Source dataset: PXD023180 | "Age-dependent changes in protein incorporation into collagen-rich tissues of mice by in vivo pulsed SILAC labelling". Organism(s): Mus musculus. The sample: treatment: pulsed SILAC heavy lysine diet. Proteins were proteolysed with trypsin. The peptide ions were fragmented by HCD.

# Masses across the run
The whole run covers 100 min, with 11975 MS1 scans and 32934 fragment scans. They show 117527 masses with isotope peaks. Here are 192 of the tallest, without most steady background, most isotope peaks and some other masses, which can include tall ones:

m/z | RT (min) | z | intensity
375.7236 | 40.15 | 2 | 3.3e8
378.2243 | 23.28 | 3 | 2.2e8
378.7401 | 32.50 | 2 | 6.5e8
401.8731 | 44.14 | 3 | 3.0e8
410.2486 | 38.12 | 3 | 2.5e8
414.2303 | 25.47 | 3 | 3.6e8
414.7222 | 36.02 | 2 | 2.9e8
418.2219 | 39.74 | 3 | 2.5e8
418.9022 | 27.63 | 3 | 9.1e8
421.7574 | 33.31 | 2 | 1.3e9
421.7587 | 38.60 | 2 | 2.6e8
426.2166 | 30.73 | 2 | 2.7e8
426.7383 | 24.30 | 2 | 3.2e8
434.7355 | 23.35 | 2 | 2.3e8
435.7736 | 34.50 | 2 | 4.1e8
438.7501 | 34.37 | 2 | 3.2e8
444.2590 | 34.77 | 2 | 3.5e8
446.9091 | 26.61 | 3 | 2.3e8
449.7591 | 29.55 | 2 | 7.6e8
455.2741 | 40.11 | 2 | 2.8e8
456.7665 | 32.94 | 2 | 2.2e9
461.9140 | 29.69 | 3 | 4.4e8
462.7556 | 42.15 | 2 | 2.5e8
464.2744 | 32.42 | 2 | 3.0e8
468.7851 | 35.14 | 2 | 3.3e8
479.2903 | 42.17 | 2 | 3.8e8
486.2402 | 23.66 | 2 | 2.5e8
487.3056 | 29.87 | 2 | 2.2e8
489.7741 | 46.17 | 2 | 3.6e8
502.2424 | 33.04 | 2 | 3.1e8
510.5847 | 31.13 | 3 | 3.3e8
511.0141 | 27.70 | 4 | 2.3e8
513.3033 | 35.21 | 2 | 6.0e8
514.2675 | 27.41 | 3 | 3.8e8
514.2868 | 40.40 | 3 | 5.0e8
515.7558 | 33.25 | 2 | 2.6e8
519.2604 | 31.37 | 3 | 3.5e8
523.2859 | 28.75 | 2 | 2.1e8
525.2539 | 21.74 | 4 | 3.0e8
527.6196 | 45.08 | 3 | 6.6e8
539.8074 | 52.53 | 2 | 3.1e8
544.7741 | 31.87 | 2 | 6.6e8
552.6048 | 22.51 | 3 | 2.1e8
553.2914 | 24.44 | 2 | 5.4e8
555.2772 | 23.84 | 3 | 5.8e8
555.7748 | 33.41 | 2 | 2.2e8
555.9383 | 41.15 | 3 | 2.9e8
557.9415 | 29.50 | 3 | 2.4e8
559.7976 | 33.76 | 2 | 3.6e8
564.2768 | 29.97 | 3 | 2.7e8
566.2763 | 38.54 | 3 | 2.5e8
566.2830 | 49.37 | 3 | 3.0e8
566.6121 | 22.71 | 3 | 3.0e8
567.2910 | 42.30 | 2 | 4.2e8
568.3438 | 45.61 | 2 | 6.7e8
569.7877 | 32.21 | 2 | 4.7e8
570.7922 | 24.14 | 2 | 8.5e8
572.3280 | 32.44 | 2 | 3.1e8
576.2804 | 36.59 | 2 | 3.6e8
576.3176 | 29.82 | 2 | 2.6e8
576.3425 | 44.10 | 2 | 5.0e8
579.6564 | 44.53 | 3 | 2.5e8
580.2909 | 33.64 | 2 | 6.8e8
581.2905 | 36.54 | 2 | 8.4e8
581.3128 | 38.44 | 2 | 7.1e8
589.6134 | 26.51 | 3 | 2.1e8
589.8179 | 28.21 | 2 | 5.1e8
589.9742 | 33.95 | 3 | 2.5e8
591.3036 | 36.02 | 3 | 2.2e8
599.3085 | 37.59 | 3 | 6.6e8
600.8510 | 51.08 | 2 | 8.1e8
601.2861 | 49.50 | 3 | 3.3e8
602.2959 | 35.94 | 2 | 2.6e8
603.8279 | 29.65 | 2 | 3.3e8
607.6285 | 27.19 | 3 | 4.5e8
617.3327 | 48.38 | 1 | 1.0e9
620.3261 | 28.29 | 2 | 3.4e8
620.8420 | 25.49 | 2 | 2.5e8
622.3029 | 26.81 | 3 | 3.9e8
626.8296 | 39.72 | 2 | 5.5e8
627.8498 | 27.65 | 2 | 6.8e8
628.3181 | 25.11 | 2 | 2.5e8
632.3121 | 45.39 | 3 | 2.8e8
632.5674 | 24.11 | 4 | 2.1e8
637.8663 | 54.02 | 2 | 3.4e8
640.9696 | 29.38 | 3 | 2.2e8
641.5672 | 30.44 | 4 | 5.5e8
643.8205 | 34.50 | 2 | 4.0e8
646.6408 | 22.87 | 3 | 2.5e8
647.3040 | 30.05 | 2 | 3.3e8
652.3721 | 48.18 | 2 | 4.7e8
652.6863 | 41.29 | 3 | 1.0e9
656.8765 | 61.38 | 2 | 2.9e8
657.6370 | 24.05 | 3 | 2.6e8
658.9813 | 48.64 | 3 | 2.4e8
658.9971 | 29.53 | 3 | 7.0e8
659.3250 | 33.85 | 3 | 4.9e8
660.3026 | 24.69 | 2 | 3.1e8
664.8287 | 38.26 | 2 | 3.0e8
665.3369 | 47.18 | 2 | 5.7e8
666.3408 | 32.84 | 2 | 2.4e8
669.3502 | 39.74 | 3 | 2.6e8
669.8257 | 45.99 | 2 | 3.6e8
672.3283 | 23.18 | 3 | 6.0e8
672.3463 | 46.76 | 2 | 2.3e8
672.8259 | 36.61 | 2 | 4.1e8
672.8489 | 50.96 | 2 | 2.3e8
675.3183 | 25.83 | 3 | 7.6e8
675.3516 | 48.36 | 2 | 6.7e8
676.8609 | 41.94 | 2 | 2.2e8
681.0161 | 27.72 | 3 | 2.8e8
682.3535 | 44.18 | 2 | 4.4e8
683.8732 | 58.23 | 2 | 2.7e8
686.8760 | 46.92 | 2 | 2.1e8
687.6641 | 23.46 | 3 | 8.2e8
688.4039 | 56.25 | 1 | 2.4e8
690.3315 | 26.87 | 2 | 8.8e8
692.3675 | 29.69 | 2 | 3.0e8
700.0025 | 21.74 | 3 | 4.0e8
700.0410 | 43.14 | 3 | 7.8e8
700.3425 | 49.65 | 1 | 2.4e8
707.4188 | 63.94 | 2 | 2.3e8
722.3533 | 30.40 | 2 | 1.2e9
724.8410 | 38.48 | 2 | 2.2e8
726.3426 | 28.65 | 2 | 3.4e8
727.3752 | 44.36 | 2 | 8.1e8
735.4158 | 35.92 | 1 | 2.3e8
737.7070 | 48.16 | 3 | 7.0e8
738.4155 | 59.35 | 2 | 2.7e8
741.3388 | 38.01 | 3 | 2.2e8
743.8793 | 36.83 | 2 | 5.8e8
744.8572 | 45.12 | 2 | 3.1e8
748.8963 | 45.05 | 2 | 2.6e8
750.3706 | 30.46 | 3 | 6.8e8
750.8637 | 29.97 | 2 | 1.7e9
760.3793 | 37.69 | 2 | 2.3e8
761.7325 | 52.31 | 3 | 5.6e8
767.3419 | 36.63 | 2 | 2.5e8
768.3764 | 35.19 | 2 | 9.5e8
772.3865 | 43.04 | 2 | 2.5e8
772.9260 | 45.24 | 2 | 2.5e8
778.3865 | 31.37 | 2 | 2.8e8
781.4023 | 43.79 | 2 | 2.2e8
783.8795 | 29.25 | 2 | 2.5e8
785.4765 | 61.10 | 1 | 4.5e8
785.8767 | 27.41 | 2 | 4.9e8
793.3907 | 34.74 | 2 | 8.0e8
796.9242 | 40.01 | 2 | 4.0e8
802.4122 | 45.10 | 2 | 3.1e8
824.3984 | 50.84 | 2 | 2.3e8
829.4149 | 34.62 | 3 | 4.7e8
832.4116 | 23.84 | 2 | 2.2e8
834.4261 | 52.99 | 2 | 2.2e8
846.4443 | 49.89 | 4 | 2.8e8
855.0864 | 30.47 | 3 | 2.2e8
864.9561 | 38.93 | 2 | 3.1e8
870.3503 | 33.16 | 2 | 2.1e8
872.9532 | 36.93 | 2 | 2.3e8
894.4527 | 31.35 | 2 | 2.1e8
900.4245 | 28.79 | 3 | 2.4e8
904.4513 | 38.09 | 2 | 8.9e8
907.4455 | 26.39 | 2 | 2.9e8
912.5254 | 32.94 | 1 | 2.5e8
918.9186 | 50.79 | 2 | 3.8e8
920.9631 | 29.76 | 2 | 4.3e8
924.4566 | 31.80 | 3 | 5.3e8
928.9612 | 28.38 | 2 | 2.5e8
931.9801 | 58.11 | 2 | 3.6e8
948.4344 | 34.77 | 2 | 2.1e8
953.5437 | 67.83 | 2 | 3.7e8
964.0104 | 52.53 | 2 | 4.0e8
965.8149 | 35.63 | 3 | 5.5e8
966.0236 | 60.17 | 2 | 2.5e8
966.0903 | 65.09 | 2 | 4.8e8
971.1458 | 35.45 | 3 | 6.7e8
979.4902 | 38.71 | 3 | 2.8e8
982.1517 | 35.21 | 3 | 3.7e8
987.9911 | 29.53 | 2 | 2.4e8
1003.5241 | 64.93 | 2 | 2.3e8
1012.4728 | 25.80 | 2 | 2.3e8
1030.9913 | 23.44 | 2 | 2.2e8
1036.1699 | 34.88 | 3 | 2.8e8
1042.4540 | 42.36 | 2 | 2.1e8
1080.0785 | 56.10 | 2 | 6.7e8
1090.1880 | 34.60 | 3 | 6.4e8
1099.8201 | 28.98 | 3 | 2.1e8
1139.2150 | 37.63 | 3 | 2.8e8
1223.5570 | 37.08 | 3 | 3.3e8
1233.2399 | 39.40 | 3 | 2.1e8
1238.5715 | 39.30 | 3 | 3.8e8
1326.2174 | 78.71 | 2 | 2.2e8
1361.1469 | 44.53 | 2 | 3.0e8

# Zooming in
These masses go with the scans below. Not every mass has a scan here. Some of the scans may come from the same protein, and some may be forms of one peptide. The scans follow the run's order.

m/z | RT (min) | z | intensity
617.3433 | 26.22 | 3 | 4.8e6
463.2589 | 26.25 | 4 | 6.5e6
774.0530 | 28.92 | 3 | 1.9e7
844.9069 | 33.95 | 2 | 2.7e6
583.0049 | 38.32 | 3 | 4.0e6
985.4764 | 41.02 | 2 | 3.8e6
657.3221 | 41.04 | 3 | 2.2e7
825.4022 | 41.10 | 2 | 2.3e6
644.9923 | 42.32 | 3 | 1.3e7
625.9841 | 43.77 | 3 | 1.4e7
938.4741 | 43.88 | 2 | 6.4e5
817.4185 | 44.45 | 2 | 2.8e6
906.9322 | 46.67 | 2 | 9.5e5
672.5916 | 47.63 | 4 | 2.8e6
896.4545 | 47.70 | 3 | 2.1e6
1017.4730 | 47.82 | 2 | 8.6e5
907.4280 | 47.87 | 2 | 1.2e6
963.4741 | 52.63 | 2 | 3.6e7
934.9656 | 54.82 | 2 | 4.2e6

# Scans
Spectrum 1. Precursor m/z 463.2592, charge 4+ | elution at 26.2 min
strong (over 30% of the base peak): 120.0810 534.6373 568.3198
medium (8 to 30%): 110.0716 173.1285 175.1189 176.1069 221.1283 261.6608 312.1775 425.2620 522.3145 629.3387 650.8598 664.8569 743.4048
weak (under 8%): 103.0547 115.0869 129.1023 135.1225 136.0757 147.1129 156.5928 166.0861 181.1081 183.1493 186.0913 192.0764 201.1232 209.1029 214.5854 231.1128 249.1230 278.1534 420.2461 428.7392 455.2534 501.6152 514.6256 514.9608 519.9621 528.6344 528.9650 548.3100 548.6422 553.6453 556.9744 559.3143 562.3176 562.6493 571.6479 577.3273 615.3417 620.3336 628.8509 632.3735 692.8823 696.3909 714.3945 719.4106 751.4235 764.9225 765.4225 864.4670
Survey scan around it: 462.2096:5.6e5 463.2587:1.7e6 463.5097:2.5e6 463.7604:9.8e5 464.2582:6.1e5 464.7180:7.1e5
Explained peaks: 110.07 = immonium H, 120.08 = immonium F, 156.59 = y2^2+, 173.13 = internal-TV-28, 175.12 = y1, 201.12 = internal-TV, 221.13 = a2, 231.11 = b2-18, 249.12 = b2, 261.66 = y4^2+, 312.18 = y2, 425.26 = y3, 501.62 = y13^3+, 522.31 = y4, 534.64 = y14^3+, 559.31 = y10^2+, 568.32 = y15^3+, 620.33 = b11-18^2+, 628.85 = y11-17^2+, 629.34 = b11^2+, 664.86 = b12^2+, 692.88 = y12-17^2+, 743.40 = y13-17^2+, 864.47 = y8
Possible peptides:
1) FTVTQRPRPSSAPLHR [99%]
Source protein: a variant or close relative of Basement membrane-specific heparan sulfate proteoglycan core protein (Hspg2, Q05793)

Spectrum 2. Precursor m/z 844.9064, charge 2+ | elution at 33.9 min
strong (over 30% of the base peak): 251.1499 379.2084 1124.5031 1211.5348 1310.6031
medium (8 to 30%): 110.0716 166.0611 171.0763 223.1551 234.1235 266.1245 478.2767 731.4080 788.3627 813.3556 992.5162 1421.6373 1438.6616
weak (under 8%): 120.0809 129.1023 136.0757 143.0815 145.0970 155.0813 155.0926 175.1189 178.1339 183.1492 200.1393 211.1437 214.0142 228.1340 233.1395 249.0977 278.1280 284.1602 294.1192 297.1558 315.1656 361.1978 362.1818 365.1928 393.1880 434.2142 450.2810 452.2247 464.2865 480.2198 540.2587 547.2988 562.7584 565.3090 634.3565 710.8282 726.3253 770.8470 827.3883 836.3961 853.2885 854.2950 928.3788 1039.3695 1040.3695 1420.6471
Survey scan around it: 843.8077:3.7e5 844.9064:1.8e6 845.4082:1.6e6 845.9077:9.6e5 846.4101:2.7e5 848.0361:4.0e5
Explained peaks: 110.07 = immonium H, 136.08 = immonium Y, 175.12 = y1, 200.14 = internal-QV-28, 223.16 = a2, 228.13 = internal-QV, 233.14 = b2-18, 251.15 = b2, 266.12 = internal-HQ, 278.13 = y2, 284.16 = internal-VSP, 297.16 = internal-QVS-18, 315.17 = internal-QVS, 361.20 = b3-18, 362.18 = b3-17, 365.19 = internal-HQV, 379.21 = b3, 450.28 = a4, 452.22 = internal-HQVS, 478.28 = b4, 540.26 = y4, 547.30 = b5-18, 562.76 = y10^2+, 565.31 = b5, 710.83 = y13-18^2+, 726.33 = y6, 788.36 = y14^2+, 813.36 = y7, 836.40 = parent-17^2+, 928.38 = y8, 1124.50 = y10, 1211.53 = y11, 1310.60 = y12, 1420.65 = y13-18, 1421.64 = y13-17, 1438.66 = y13
Possible peptides:
1) LHQVSPVDSGEYVCR [99%]
Source protein: a variant or close relative of Basement membrane-specific heparan sulfate proteoglycan core protein (Hspg2, Q05793)

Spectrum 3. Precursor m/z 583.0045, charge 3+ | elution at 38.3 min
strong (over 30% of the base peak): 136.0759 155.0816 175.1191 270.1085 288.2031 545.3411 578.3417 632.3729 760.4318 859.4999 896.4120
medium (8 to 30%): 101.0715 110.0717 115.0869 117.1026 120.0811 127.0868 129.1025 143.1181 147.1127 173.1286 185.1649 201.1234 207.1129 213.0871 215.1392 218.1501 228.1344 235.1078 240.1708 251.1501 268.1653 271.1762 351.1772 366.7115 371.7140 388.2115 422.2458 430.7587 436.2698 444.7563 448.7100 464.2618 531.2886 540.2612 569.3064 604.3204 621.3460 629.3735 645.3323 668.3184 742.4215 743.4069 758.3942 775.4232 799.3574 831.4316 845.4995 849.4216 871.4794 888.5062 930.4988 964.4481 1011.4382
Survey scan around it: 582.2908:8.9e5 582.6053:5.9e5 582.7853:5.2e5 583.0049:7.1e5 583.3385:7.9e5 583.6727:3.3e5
Explained peaks: 101.07 = immonium Q, 110.07 = immonium H, 127.09 = internal-PG-28, 129.10 = a2, 155.08 = internal-PG, 173.13 = internal-SI-28, 175.12 = y1, 201.12 = internal-SI, 228.13 = internal-VQ, 251.15 = internal-HL, 268.17 = internal-PGI, 271.18 = y2-17, 288.20 = y2, 351.18 = b4, 371.71 = y7-18^2+, 388.21 = b8^2+, 436.27 = a5, 444.76 = b9^2+, 464.26 = b5, 545.34 = y5, 604.32 = b6-17, 621.35 = b6, 632.37 = y6, 742.42 = y7-18, 743.41 = y7-17, 758.39 = b8-17, 760.43 = y7, 775.42 = b8, 859.50 = y8, 871.48 = b9-17, 888.51 = b9
Possible peptides:
1) VGGHLR[Deamidated]PGIVQSGSIIR [90%]
Source protein: a variant or close relative of Basement membrane-specific heparan sulfate proteoglycan core protein (Hspg2, Q05793)

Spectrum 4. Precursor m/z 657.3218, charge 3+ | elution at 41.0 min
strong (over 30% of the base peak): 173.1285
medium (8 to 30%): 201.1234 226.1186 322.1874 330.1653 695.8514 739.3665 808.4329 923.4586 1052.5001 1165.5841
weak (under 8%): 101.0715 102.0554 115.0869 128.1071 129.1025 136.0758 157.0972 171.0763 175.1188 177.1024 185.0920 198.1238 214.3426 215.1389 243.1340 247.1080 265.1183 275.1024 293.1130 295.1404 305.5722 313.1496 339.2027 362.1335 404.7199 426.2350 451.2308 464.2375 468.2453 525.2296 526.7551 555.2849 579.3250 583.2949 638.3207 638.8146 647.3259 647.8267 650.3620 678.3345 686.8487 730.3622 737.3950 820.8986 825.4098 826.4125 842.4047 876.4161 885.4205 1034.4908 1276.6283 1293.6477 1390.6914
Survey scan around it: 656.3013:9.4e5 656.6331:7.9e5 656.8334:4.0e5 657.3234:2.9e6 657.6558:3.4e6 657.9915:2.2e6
Explained peaks: 101.07 = immonium Q, 102.06 = immonium E, 136.08 = immonium Y, 157.10 = internal-SP-28, 173.13 = a2, 175.12 = y1, 185.09 = internal-SP, 201.12 = b2, 215.14 = internal-IE-28, 226.12 = y3^2+, 243.13 = internal-IE, 265.12 = internal-EY-28, 275.10 = internal-EY-18, 293.11 = internal-EY, 295.14 = internal-SPQ-18, 313.15 = internal-SPQ, 322.19 = y2, 330.17 = b3, 339.20 = internal-PQL, 404.72 = y7^2+, 426.24 = internal-SPQL, 451.23 = y3, 468.25 = internal-PQLE, 526.76 = y9^2+, 579.33 = y4, 583.29 = y10^2+, 638.32 = y11-18^2+, 638.81 = y11-17^2+, 647.33 = y11^2+, 647.83 = y11^2+ isotope, 650.36 = y5, 686.85 = y12-18^2+, 695.85 = y12^2+, 730.36 = y13-18^2+, 737.40 = y6, 739.37 = y13^2+, 808.43 = y7, 820.90 = y14^2+, 876.42 = y15-18^2+, 885.42 = y15^2+, 923.46 = y8, 1034.49 = y9-18, 1052.50 = y9, 1165.58 = y10, 1276.63 = y11-17, 1293.65 = y11, 1390.69 = y12
Possible peptides:
1) SIEYSPQLEDASAKEFR [99%]
Source protein: Basement membrane-specific heparan sulfate proteoglycan core protein (Hspg2, Q05793)

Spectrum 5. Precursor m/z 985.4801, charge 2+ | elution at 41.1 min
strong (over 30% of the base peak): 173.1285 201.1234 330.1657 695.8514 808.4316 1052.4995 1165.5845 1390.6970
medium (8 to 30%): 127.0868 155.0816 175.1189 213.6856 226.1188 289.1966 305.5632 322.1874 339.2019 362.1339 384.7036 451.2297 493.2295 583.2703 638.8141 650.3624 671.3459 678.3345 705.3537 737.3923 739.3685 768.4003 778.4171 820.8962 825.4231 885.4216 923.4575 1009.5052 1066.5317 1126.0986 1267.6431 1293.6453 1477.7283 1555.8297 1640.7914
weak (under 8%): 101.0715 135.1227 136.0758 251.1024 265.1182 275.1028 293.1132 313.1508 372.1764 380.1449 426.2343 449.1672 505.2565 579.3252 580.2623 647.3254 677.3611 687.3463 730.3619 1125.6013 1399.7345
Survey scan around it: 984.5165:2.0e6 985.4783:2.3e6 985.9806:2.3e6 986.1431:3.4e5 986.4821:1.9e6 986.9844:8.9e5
Same neutral mass as scan 4, in a different charge state and at about the same time. Shared peaks include scan 4's y10, y11, y11^2+, y12, y12^2+, y13^2+, y14^2+ and y15^2+.
Explained peaks: 101.07 = immonium Q, 136.08 = immonium Y, 173.13 = a2, 175.12 = y1, 201.12 = b2, 226.12 = internal-PQ, 251.10 = internal-YS, 265.12 = internal-EY-28, 275.10 = internal-EY-18, 293.11 = internal-EY, 313.15 = internal-SPQ, 322.19 = y2, 330.17 = b3, 339.20 = internal-PQL, 362.13 = internal-EYS-18, 380.14 = internal-EYS, 426.23 = internal-SPQL, 451.23 = y3, 493.23 = b4, 579.33 = y4, 580.26 = b5, 583.27 = internal-PQLED, 638.81 = y11-17^2+, 647.33 = y11^2+, 650.36 = y5, 695.85 = y12^2+, 730.36 = y13-18^2+, 737.39 = y6, 739.37 = y13^2+, 808.43 = y7, 820.90 = y14^2+, 885.42 = y15^2+, 923.46 = y8, 1052.50 = y9, 1165.58 = y10, 1293.65 = y11, 1390.70 = y12, 1477.73 = y13, 1640.79 = y14
Possible peptides:
1) SIEYSPQLEDASAKEFR [99%]
Source protein: Basement membrane-specific heparan sulfate proteoglycan core protein (Hspg2, Q05793)

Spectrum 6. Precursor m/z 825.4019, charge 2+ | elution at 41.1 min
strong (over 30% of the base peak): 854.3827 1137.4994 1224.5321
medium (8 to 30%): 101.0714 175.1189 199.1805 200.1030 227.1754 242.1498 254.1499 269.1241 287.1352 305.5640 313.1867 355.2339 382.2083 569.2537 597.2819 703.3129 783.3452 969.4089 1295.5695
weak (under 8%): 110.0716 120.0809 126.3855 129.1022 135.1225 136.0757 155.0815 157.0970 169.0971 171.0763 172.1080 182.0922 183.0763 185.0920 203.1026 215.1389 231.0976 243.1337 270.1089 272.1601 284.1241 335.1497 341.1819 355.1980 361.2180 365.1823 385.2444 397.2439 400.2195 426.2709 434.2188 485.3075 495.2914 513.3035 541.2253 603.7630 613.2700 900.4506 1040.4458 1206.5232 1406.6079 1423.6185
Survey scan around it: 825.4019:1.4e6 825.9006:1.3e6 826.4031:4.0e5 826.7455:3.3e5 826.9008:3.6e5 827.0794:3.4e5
Explained peaks: 101.07 = immonium Q, 136.08 = immonium Y, 157.10 = internal-SP-28, 169.10 = internal-PA, 172.11 = internal-QA-28, 175.12 = y1, 185.09 = internal-SP, 199.18 = a2, 200.10 = internal-QA, 227.18 = b2, 242.15 = internal-LQ, 269.12 = internal-QAS-18, 284.12 = internal-PAD, 287.14 = internal-QAS, 313.19 = internal-LQA, 335.15 = y2, 355.23 = b3, 400.22 = internal-LQAS, 426.27 = b4, 434.22 = y3, 485.31 = a5, 495.29 = b5-18, 513.30 = b5, 541.23 = internal-PADAGE, 569.25 = y10^2+, 597.28 = y4, 603.76 = y11-18^2+, 703.31 = y13-18^2+, 783.35 = y6, 854.38 = y7, 969.41 = y8, 1040.45 = y9, 1137.50 = y10, 1206.52 = y11-18, 1224.53 = y11, 1295.57 = y12, 1406.61 = y13-17, 1423.62 = y13
Possible peptides:
1) ILQASPADAGEYVC[Carbamidomethyl]R [99%]
Source protein: a variant or close relative of Basement membrane-specific heparan sulfate proteoglycan core protein (Hspg2, Q05793)

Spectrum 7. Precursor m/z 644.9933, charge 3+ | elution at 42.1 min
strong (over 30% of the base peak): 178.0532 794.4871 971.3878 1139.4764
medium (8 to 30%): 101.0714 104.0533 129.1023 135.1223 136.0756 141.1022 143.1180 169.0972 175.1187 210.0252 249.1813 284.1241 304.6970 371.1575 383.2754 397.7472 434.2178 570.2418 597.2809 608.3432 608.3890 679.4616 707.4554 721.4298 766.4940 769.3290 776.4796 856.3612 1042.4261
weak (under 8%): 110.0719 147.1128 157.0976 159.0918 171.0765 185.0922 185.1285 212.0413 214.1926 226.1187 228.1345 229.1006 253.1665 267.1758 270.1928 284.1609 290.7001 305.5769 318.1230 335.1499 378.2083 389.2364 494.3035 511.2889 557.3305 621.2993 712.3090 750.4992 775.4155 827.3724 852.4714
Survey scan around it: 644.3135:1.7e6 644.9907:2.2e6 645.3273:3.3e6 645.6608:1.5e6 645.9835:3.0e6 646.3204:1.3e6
Explained peaks: 101.07 = immonium Q, 136.08 = immonium Y, 141.10 = internal-PA-28, 157.10 = internal-SP-28, 169.10 = internal-PA, 175.12 = y1, 185.09 = internal-SP, 226.12 = internal-PQ, 228.13 = internal-QV, 253.17 = b2-17, 270.19 = b2, 284.12 = internal-PAD, 284.16 = internal-VSP, 304.70 = b5^2+, 318.12 = y2-17, 335.15 = y2, 371.16 = internal-SPAD, 383.28 = b3, 389.24 = b7-17^2+, 397.75 = b7^2+, 434.22 = y3, 570.24 = y10^2+, 597.28 = y4, 608.39 = b5, 679.46 = a6, 707.46 = b6, 712.31 = y5, 766.49 = a7, 769.33 = y6, 776.48 = b7-18, 794.49 = b7, 856.36 = y7, 971.39 = y8, 1042.43 = y9, 1139.48 = y10
Possible peptides:
1) LRLPQVSPADSGDYVC[Carbamidomethyl]R [99%]
Source protein: a variant or close relative of Basement membrane-specific heparan sulfate proteoglycan core protein (Hspg2, Q05793)

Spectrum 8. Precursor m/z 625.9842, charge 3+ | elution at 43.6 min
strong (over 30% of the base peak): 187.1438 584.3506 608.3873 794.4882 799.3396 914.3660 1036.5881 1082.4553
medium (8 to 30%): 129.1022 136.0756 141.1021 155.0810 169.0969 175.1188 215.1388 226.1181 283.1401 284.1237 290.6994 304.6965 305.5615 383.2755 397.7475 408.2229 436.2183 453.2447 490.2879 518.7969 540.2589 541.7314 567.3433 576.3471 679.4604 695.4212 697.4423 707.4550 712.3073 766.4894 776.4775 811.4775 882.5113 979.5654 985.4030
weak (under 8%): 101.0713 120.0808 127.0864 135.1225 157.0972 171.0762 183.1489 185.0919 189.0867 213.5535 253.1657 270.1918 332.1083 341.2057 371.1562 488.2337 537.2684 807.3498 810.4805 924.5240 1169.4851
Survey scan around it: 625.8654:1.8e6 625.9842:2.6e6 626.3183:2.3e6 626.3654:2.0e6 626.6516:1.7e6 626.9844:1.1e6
Relative to scan 7, this peptide measures about 57.03 Da lighter. Shared peaks include scan 7's b2, b3, b5, b5^2+, b6, b7, b7^2+ and y1. Shifted by that mass: scan 7's y4 to 540.26, y6 to 712.31, y7 to 799.34, y8 to 914.37, y9 to 985.40.
Explained peaks: 101.07 = immonium Q, 127.09 = b2-17^2+, 136.08 = immonium Y, 175.12 = y1, 253.17 = b2-17, 270.19 = b2, 284.12 = internal-PAD, 304.70 = b5^2+, 371.16 = internal-SPAD, 383.28 = b3, 397.75 = b7^2+, 540.26 = y4, 541.73 = y10^2+, 608.39 = b5, 679.46 = a6, 707.46 = b6, 712.31 = y6, 766.49 = a7, 776.48 = b7-18, 794.49 = b7, 799.34 = y7, 914.37 = y8, 985.40 = y9, 1082.46 = y10, 1169.49 = y11
Possible peptides:
1) LRLPQVSPADSGDYVCR [99%]
Source protein: a variant or close relative of Basement membrane-specific heparan sulfate proteoglycan core protein (Hspg2, Q05793)

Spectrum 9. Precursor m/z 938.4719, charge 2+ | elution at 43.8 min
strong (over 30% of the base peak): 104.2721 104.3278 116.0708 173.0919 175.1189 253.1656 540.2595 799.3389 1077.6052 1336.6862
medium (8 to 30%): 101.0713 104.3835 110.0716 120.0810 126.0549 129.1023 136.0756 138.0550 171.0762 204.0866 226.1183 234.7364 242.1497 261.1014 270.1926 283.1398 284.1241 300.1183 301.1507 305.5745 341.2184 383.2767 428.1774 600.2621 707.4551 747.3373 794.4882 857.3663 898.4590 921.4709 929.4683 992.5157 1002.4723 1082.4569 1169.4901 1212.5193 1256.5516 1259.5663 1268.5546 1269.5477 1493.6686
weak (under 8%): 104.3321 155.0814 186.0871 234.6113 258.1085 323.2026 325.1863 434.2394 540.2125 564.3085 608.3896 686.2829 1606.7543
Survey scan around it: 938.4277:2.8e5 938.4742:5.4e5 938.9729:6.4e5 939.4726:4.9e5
Same neutral mass as scan 8, at another charge and at about the same time. Recurring here: that scan's b5, b6, b7, y1, y4, y7, y10 and y11.
Explained peaks: 101.07 = immonium Q, 136.08 = immonium Y, 175.12 = y1, 226.12 = internal-PQ, 253.17 = b2-17, 261.10 = y2-17, 270.19 = b2, 284.12 = internal-PAD, 325.19 = internal-PQV, 383.28 = b3, 428.18 = internal-PADSG, 540.26 = y4, 608.39 = b5, 707.46 = b6, 747.34 = y14^2+, 794.49 = b7, 799.34 = y7, 929.47 = parent-18^2+, 1077.61 = b10, 1082.46 = y10, 1169.49 = y11, 1268.55 = y12, 1269.55 = y12 isotope, 1336.69 = b13, 1493.67 = y14, 1606.75 = y15
Possible peptides:
1) LRLPQVSPADSGDYVCR [99%]
Source protein: a variant or close relative of Basement membrane-specific heparan sulfate proteoglycan core protein (Hspg2, Q05793)

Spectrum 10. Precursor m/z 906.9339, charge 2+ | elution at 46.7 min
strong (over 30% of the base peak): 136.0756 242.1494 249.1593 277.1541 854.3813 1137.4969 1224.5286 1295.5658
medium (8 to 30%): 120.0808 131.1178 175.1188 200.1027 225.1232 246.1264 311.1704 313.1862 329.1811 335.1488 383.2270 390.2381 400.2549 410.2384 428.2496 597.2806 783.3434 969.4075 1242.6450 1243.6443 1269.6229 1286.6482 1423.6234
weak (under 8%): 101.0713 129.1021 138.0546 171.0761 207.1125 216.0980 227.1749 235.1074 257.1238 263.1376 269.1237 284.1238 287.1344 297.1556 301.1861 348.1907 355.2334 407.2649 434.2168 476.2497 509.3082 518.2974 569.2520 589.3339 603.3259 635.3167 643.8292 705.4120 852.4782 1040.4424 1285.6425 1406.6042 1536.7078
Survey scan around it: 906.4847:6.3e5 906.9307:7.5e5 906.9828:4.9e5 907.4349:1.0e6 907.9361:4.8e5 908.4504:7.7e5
Against scan 6, the neutral mass is about 163.06 Da heavier. Recurring here: scan 6's y7, y8, y9, y10, y10^2+, y11, y12 and y13. Moved by the same mass: that scan's b2 to 390.24 (b3 here), b3 to 518.30 (b4 here), b4 to 589.33 (b5 here).
Explained peaks: 101.07 = immonium Q, 136.08 = immonium Y, 175.12 = y1, 200.10 = internal-QA, 227.17 = internal-IL, 242.15 = internal-LQ, 249.16 = a2, 263.14 = internal-YV, 269.12 = internal-QAS-18, 277.15 = b2, 284.12 = internal-PAD, 287.13 = internal-QAS, 313.19 = internal-LQA, 335.15 = y2, 355.23 = internal-ILQ, 390.24 = b3, 434.22 = y3, 518.30 = b4, 569.25 = y10^2+, 589.33 = b5, 597.28 = y4, 783.34 = y6, 854.38 = y7, 969.41 = y8, 1040.44 = y9, 1137.50 = y10, 1224.53 = y11, 1295.57 = y12, 1406.60 = y13-17, 1423.62 = y13, 1536.71 = y14
Possible peptides:
1) YILQASPADAGEYVC[Carbamidomethyl]R [99%]
Source protein: a variant or close relative of Basement membrane-specific heparan sulfate proteoglycan core protein (Hspg2, Q05793)

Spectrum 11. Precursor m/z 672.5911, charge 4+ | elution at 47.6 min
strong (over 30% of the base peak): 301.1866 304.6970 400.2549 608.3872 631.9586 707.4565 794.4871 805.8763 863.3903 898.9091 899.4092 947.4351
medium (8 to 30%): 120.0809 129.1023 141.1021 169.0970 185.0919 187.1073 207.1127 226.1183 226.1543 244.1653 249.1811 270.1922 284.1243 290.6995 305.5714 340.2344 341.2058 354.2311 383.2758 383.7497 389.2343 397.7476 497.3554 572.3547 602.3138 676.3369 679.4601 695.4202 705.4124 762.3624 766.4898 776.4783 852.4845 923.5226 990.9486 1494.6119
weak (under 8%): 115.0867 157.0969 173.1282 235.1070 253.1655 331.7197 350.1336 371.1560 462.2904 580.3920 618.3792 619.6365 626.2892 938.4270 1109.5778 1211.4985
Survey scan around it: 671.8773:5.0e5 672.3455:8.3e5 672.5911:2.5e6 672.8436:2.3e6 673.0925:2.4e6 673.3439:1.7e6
Relative to scan 7, this peptide measures about 754.38 Da heavier. Shared peaks include that scan's b2, b3, b5, b5^2+, b6, b7 and b7^2+. Shifted by that mass, divided by the ion's charge: that scan's y10^2+ to 947.44 (y18^2+ here).
Explained peaks: 129.10 = y1-18, 141.10 = internal-PA-28, 157.10 = internal-VG, 169.10 = internal-PA, 185.09 = internal-SP, 187.11 = internal-VS, 226.12 = internal-PQ, 226.15 = y2-18, 244.17 = y2, 253.17 = b2-17, 270.19 = b2, 284.12 = internal-PAD, 301.19 = y3, 304.70 = b5^2+, 354.23 = b6^2+, 371.16 = internal-SPAD, 383.28 = b3, 389.23 = b7-17^2+, 397.75 = b7^2+, 400.25 = y4, 580.39 = a5, 602.31 = y6, 608.39 = b5, 631.96 = y18^3+, 676.34 = y12^2+, 679.46 = a6, 707.46 = b6, 762.36 = y14^2+, 766.49 = a7, 776.48 = b7-18, 794.49 = b7, 805.88 = y15^2+, 863.39 = y16^2+, 898.91 = y17^2+, 899.41 = y17^2+ isotope, 938.43 = y18-18^2+, 947.44 = y18^2+, 990.95 = y19^2+
Possible peptides:
1) LRLPQVSPADSGDYVCRVESDVGPK [99%]
Source protein: a variant or close relative of Basement membrane-specific heparan sulfate proteoglycan core protein (Hspg2, Q05793)

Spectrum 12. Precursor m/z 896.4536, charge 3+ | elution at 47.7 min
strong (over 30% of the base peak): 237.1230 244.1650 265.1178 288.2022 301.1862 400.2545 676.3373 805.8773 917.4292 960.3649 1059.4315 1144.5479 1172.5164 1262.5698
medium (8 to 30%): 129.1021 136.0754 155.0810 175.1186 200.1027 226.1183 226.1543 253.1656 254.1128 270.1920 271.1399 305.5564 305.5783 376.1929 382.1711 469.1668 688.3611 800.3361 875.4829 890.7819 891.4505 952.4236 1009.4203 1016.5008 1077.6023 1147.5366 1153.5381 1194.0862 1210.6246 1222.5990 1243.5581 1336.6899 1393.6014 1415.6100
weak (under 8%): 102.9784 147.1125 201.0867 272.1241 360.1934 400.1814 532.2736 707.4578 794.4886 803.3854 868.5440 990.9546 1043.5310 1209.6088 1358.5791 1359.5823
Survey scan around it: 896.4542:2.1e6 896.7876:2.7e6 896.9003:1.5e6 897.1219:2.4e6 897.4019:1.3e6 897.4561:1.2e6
The same neutral mass as scan 11, at another charge and at about the same time. The peaks in common include scan 11's b6, b7, y2, y3, y4, y12^2+, y15^2+ and y19^2+.
Explained peaks: 129.10 = y1-18, 136.08 = immonium Y, 147.11 = y1, 226.15 = y2-18, 244.17 = y2, 253.17 = b2-17, 270.19 = b2, 272.12 = internal-DVG, 301.19 = y3, 400.25 = y4, 676.34 = y12^2+, 707.46 = b6, 794.49 = b7, 805.88 = y15^2+, 890.78 = parent-17^3+, 990.95 = y19^2+, 1043.53 = b19^2+, 1077.60 = b10, 1144.55 = b21^2+, 1194.09 = b22^2+, 1222.60 = b23^2+, 1336.69 = b13
Possible peptides:
1) LRLPQVSPADSGDYVCRVESDVGPK [90%]
Source protein: a variant or close relative of Basement membrane-specific heparan sulfate proteoglycan core protein (Hspg2, Q05793)

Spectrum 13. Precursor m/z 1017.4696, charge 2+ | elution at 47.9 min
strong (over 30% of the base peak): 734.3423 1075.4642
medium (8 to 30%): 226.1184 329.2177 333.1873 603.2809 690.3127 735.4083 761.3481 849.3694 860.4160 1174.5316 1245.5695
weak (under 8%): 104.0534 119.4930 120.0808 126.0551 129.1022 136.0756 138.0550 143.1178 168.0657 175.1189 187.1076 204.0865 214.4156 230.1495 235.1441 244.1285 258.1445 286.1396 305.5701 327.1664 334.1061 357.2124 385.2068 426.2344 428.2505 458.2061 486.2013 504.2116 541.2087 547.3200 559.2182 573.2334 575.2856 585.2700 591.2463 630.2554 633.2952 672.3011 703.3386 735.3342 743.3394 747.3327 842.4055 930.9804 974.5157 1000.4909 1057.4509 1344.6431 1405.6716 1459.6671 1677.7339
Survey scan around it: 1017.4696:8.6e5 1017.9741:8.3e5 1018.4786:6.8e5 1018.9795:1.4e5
Explained peaks: 104.05 = immonium M, 175.12 = y1, 187.11 = b2, 226.12 = b3-18, 244.13 = b3, 258.14 = internal-SGI, 286.14 = internal-DVA, 329.22 = a4, 333.19 = y3, 334.11 = internal-SMD, 357.21 = b4, 385.21 = internal-DVAV, 426.23 = b5-18, 575.29 = b6, 633.30 = y6, 672.30 = b7-18, 690.31 = b7, 734.34 = y7, 842.41 = b9-18, 849.37 = y8, 860.42 = b9, 1057.45 = y10-18, 1075.46 = y10, 1174.53 = y11, 1245.57 = y12, 1344.64 = y13, 1459.67 = y14, 1677.73 = y16
Possible peptides:
1) VSGISMDVAVPEN[Deamidated]TGQDSAR [90%]
Source protein: a variant or close relative of Basement membrane-specific heparan sulfate proteoglycan core protein (Hspg2, Q05793)

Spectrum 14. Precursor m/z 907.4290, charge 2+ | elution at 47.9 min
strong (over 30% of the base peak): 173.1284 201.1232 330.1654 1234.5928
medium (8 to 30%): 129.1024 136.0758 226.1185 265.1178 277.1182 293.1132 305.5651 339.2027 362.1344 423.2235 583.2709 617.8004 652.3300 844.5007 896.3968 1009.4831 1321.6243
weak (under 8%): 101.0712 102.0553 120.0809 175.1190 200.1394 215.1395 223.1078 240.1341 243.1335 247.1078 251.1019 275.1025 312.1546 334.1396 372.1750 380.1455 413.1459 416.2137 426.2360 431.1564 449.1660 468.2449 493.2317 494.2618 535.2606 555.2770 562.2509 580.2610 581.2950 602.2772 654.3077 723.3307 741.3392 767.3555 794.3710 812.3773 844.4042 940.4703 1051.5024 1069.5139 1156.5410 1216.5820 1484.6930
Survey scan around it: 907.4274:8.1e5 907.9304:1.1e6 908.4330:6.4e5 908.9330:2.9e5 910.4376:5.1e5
Against scan 4, the neutral mass is about 156.10 Da lighter. The peaks in common include scan 4's b2 and b3. Shifted by that mass: that scan's y4 to 423.22 (y3 here), y5 to 494.26 (y4 here), y6 to 581.30 (y5 here), y7 to 652.33 (y6 here), y8 to 767.36 (y7 here).
Explained peaks: 101.07 = immonium Q, 102.06 = immonium E, 120.08 = immonium F, 136.08 = immonium Y, 173.13 = a2, 200.14 = internal-AK, 201.12 = b2, 215.14 = internal-IE-28, 223.11 = internal-YS-28, 226.12 = internal-PQ, 243.13 = internal-IE, 251.10 = internal-YS, 265.12 = internal-EY-28, 275.10 = internal-EY-18, 277.12 = y2-18, 293.11 = internal-EY, 312.15 = b3-18, 330.17 = b3, 339.20 = internal-PQL, 362.13 = internal-EYS-18, 380.15 = internal-EYS, 416.21 = internal-SAKE, 423.22 = y3, 426.24 = internal-SPQL, 468.24 = internal-PQLE, 493.23 = b4, 494.26 = y4, 562.25 = b5-18, 580.26 = b5, 581.30 = y5, 583.27 = internal-PQLED, 617.80 = y11^2+, 652.33 = y6, 654.31 = internal-PQLEDA, 767.36 = y7, 896.40 = y8, 1009.48 = y9, 1216.58 = y11-18, 1234.59 = y11, 1321.62 = y12, 1484.69 = y13
Possible peptides:
1) SIEYSPQLEDASAKEF [99%]
Source protein: Basement membrane-specific heparan sulfate proteoglycan core protein (Hspg2, Q05793)

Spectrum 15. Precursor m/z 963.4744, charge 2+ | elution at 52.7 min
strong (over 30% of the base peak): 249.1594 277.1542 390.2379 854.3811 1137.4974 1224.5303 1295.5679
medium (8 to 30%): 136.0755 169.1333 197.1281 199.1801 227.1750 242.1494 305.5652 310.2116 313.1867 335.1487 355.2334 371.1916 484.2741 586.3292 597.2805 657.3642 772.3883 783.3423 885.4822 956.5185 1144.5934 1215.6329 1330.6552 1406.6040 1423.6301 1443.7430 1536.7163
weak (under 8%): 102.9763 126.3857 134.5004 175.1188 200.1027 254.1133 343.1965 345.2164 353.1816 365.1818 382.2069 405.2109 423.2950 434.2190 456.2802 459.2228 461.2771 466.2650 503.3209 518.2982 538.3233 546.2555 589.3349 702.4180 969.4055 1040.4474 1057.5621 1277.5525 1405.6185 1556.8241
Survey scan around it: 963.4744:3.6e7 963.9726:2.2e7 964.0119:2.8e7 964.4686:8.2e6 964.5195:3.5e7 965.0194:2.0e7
Against scan 10, the neutral mass is about 113.08 Da heavier. Shared peaks include that scan's y7, y8, y9, y10, y11, y12, y13 and y14. Moved by the same mass: scan 10's b2 to 390.24 (b3 here), b3 to 503.32 (b4 here), b5 to 702.42 (b6 here).
Explained peaks: 136.08 = immonium Y, 175.12 = y1, 199.18 = internal-IL-28, 200.10 = internal-QA, 227.18 = internal-IL, 242.15 = internal-LQ, 249.16 = a2, 277.15 = b2, 313.19 = internal-LQA, 335.15 = y2, 355.23 = internal-ILQ, 390.24 = b3, 434.22 = y3, 503.32 = b4, 518.30 = internal-YILQ, 597.28 = y4, 702.42 = b6, 783.34 = y6, 854.38 = y7, 969.41 = y8, 1040.45 = y9, 1137.50 = y10, 1224.53 = y11, 1277.55 = y12-18, 1295.57 = y12, 1405.62 = y13-18, 1406.60 = y13-17, 1423.63 = y13, 1536.72 = y14
Possible peptides:
1) LYILQASPADAGEYVC[Carbamidomethyl]R [99%]
Source protein: a variant or close relative of Basement membrane-specific heparan sulfate proteoglycan core protein (Hspg2, Q05793)
Likely interfering peptide: SSPVIIDASTAIDAPSNLR (2+, m/z 964.01): 371.19 = b4, 484.27 = b5, 586.33 = y5, 657.36 = y6, 772.39 = y7, 885.48 = y8, 956.52 = y9, 1057.56 = y10, 1144.59 = y11, 1215.63 = y12, 1330.66 = y13, 1443.74 = y14, 1556.82 = y15

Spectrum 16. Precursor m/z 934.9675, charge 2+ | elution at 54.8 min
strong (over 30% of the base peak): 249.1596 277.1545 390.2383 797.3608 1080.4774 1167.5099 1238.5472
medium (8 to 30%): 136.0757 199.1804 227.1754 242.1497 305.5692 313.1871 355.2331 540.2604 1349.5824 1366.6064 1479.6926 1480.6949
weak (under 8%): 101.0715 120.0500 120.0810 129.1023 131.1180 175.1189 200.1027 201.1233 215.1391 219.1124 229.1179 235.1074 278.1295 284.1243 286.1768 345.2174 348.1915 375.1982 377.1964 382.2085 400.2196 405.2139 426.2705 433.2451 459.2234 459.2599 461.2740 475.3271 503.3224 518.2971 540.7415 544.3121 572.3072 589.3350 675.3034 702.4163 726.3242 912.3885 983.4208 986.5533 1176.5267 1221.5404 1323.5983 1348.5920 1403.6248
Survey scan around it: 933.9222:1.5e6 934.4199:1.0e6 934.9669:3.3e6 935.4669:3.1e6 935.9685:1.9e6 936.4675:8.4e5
Relative to scan 15, the neutral mass is about 57.01 Da lighter. The peaks in common include scan 15's b2, b3, b4, b6 and y1. Shifted by that mass: scan 15's y2 to 278.13, y3 to 377.20, y4 to 540.26, y6 to 726.32, y7 to 797.36.
Explained peaks: 101.07 = immonium Q, 136.08 = immonium Y, 175.12 = y1, 199.18 = internal-IL-28, 200.10 = internal-QA, 227.18 = internal-IL, 242.15 = internal-LQ, 249.16 = a2, 277.15 = b2, 278.13 = y2, 284.12 = internal-PAD, 313.19 = internal-LQA, 355.23 = internal-ILQ, 377.20 = y3, 390.24 = b3, 400.22 = internal-LQAS, 426.27 = internal-ILQA, 475.33 = a4, 503.32 = b4, 518.30 = internal-YILQ, 540.26 = y4, 540.74 = y10^2+, 702.42 = b6, 726.32 = y6, 797.36 = y7, 912.39 = y8, 983.42 = y9, 1080.48 = y10, 1167.51 = y11, 1238.55 = y12, 1348.59 = y13-18, 1349.58 = y13-17, 1366.61 = y13, 1479.69 = y14, 1480.69 = y14 isotope
Possible peptides:
1) LYILQASPADAGEYVCR [99%]
Source protein: a variant or close relative of Basement membrane-specific heparan sulfate proteoglycan core protein (Hspg2, Q05793)

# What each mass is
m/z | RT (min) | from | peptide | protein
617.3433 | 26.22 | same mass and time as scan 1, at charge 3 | FTVTQRPRPSSAPLHR | a variant or close relative of Hspg2
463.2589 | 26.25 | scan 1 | FTVTQRPRPSSAPLHR | a variant or close relative of Hspg2
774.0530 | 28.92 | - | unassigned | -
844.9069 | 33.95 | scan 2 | LHQVSPVDSGEYVCR | a variant or close relative of Hspg2
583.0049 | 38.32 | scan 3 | VGGHLR[Deamidated]PGIVQSGSIIR | a variant or close relative of Hspg2
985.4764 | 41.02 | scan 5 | SIEYSPQLEDASAKEFR | Hspg2
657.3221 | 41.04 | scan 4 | SIEYSPQLEDASAKEFR | Hspg2
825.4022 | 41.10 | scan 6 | ILQASPADAGEYVC[Carbamidomethyl]R | a variant or close relative of Hspg2
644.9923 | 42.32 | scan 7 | LRLPQVSPADSGDYVC[Carbamidomethyl]R | a variant or close relative of Hspg2
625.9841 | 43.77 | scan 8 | LRLPQVSPADSGDYVCR | a variant or close relative of Hspg2
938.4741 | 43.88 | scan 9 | LRLPQVSPADSGDYVCR | a variant or close relative of Hspg2
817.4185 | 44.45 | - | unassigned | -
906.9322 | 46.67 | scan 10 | YILQASPADAGEYVC[Carbamidomethyl]R | a variant or close relative of Hspg2
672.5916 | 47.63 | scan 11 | LRLPQVSPADSGDYVCRVESDVGPK | a variant or close relative of Hspg2
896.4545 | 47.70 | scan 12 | LRLPQVSPADSGDYVCRVESDVGPK | a variant or close relative of Hspg2
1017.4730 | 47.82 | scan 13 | VSGISMDVAVPEN[Deamidated]TGQDSAR | a variant or close relative of Hspg2
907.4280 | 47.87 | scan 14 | SIEYSPQLEDASAKEF | Hspg2
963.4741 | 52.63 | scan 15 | LYILQASPADAGEYVC[Carbamidomethyl]R | a variant or close relative of Hspg2
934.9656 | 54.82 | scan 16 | LYILQASPADAGEYVCR | a variant or close relative of Hspg2

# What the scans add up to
- Scans 1, 2, 3, 4, 5, 6, 7, 8, 9, 10, 11, 12, 13, 14, 15 and 16: 11 peptides of Basement membrane-specific heparan sulfate proteoglycan core protein (Hspg2, Q05793) or of its close relatives.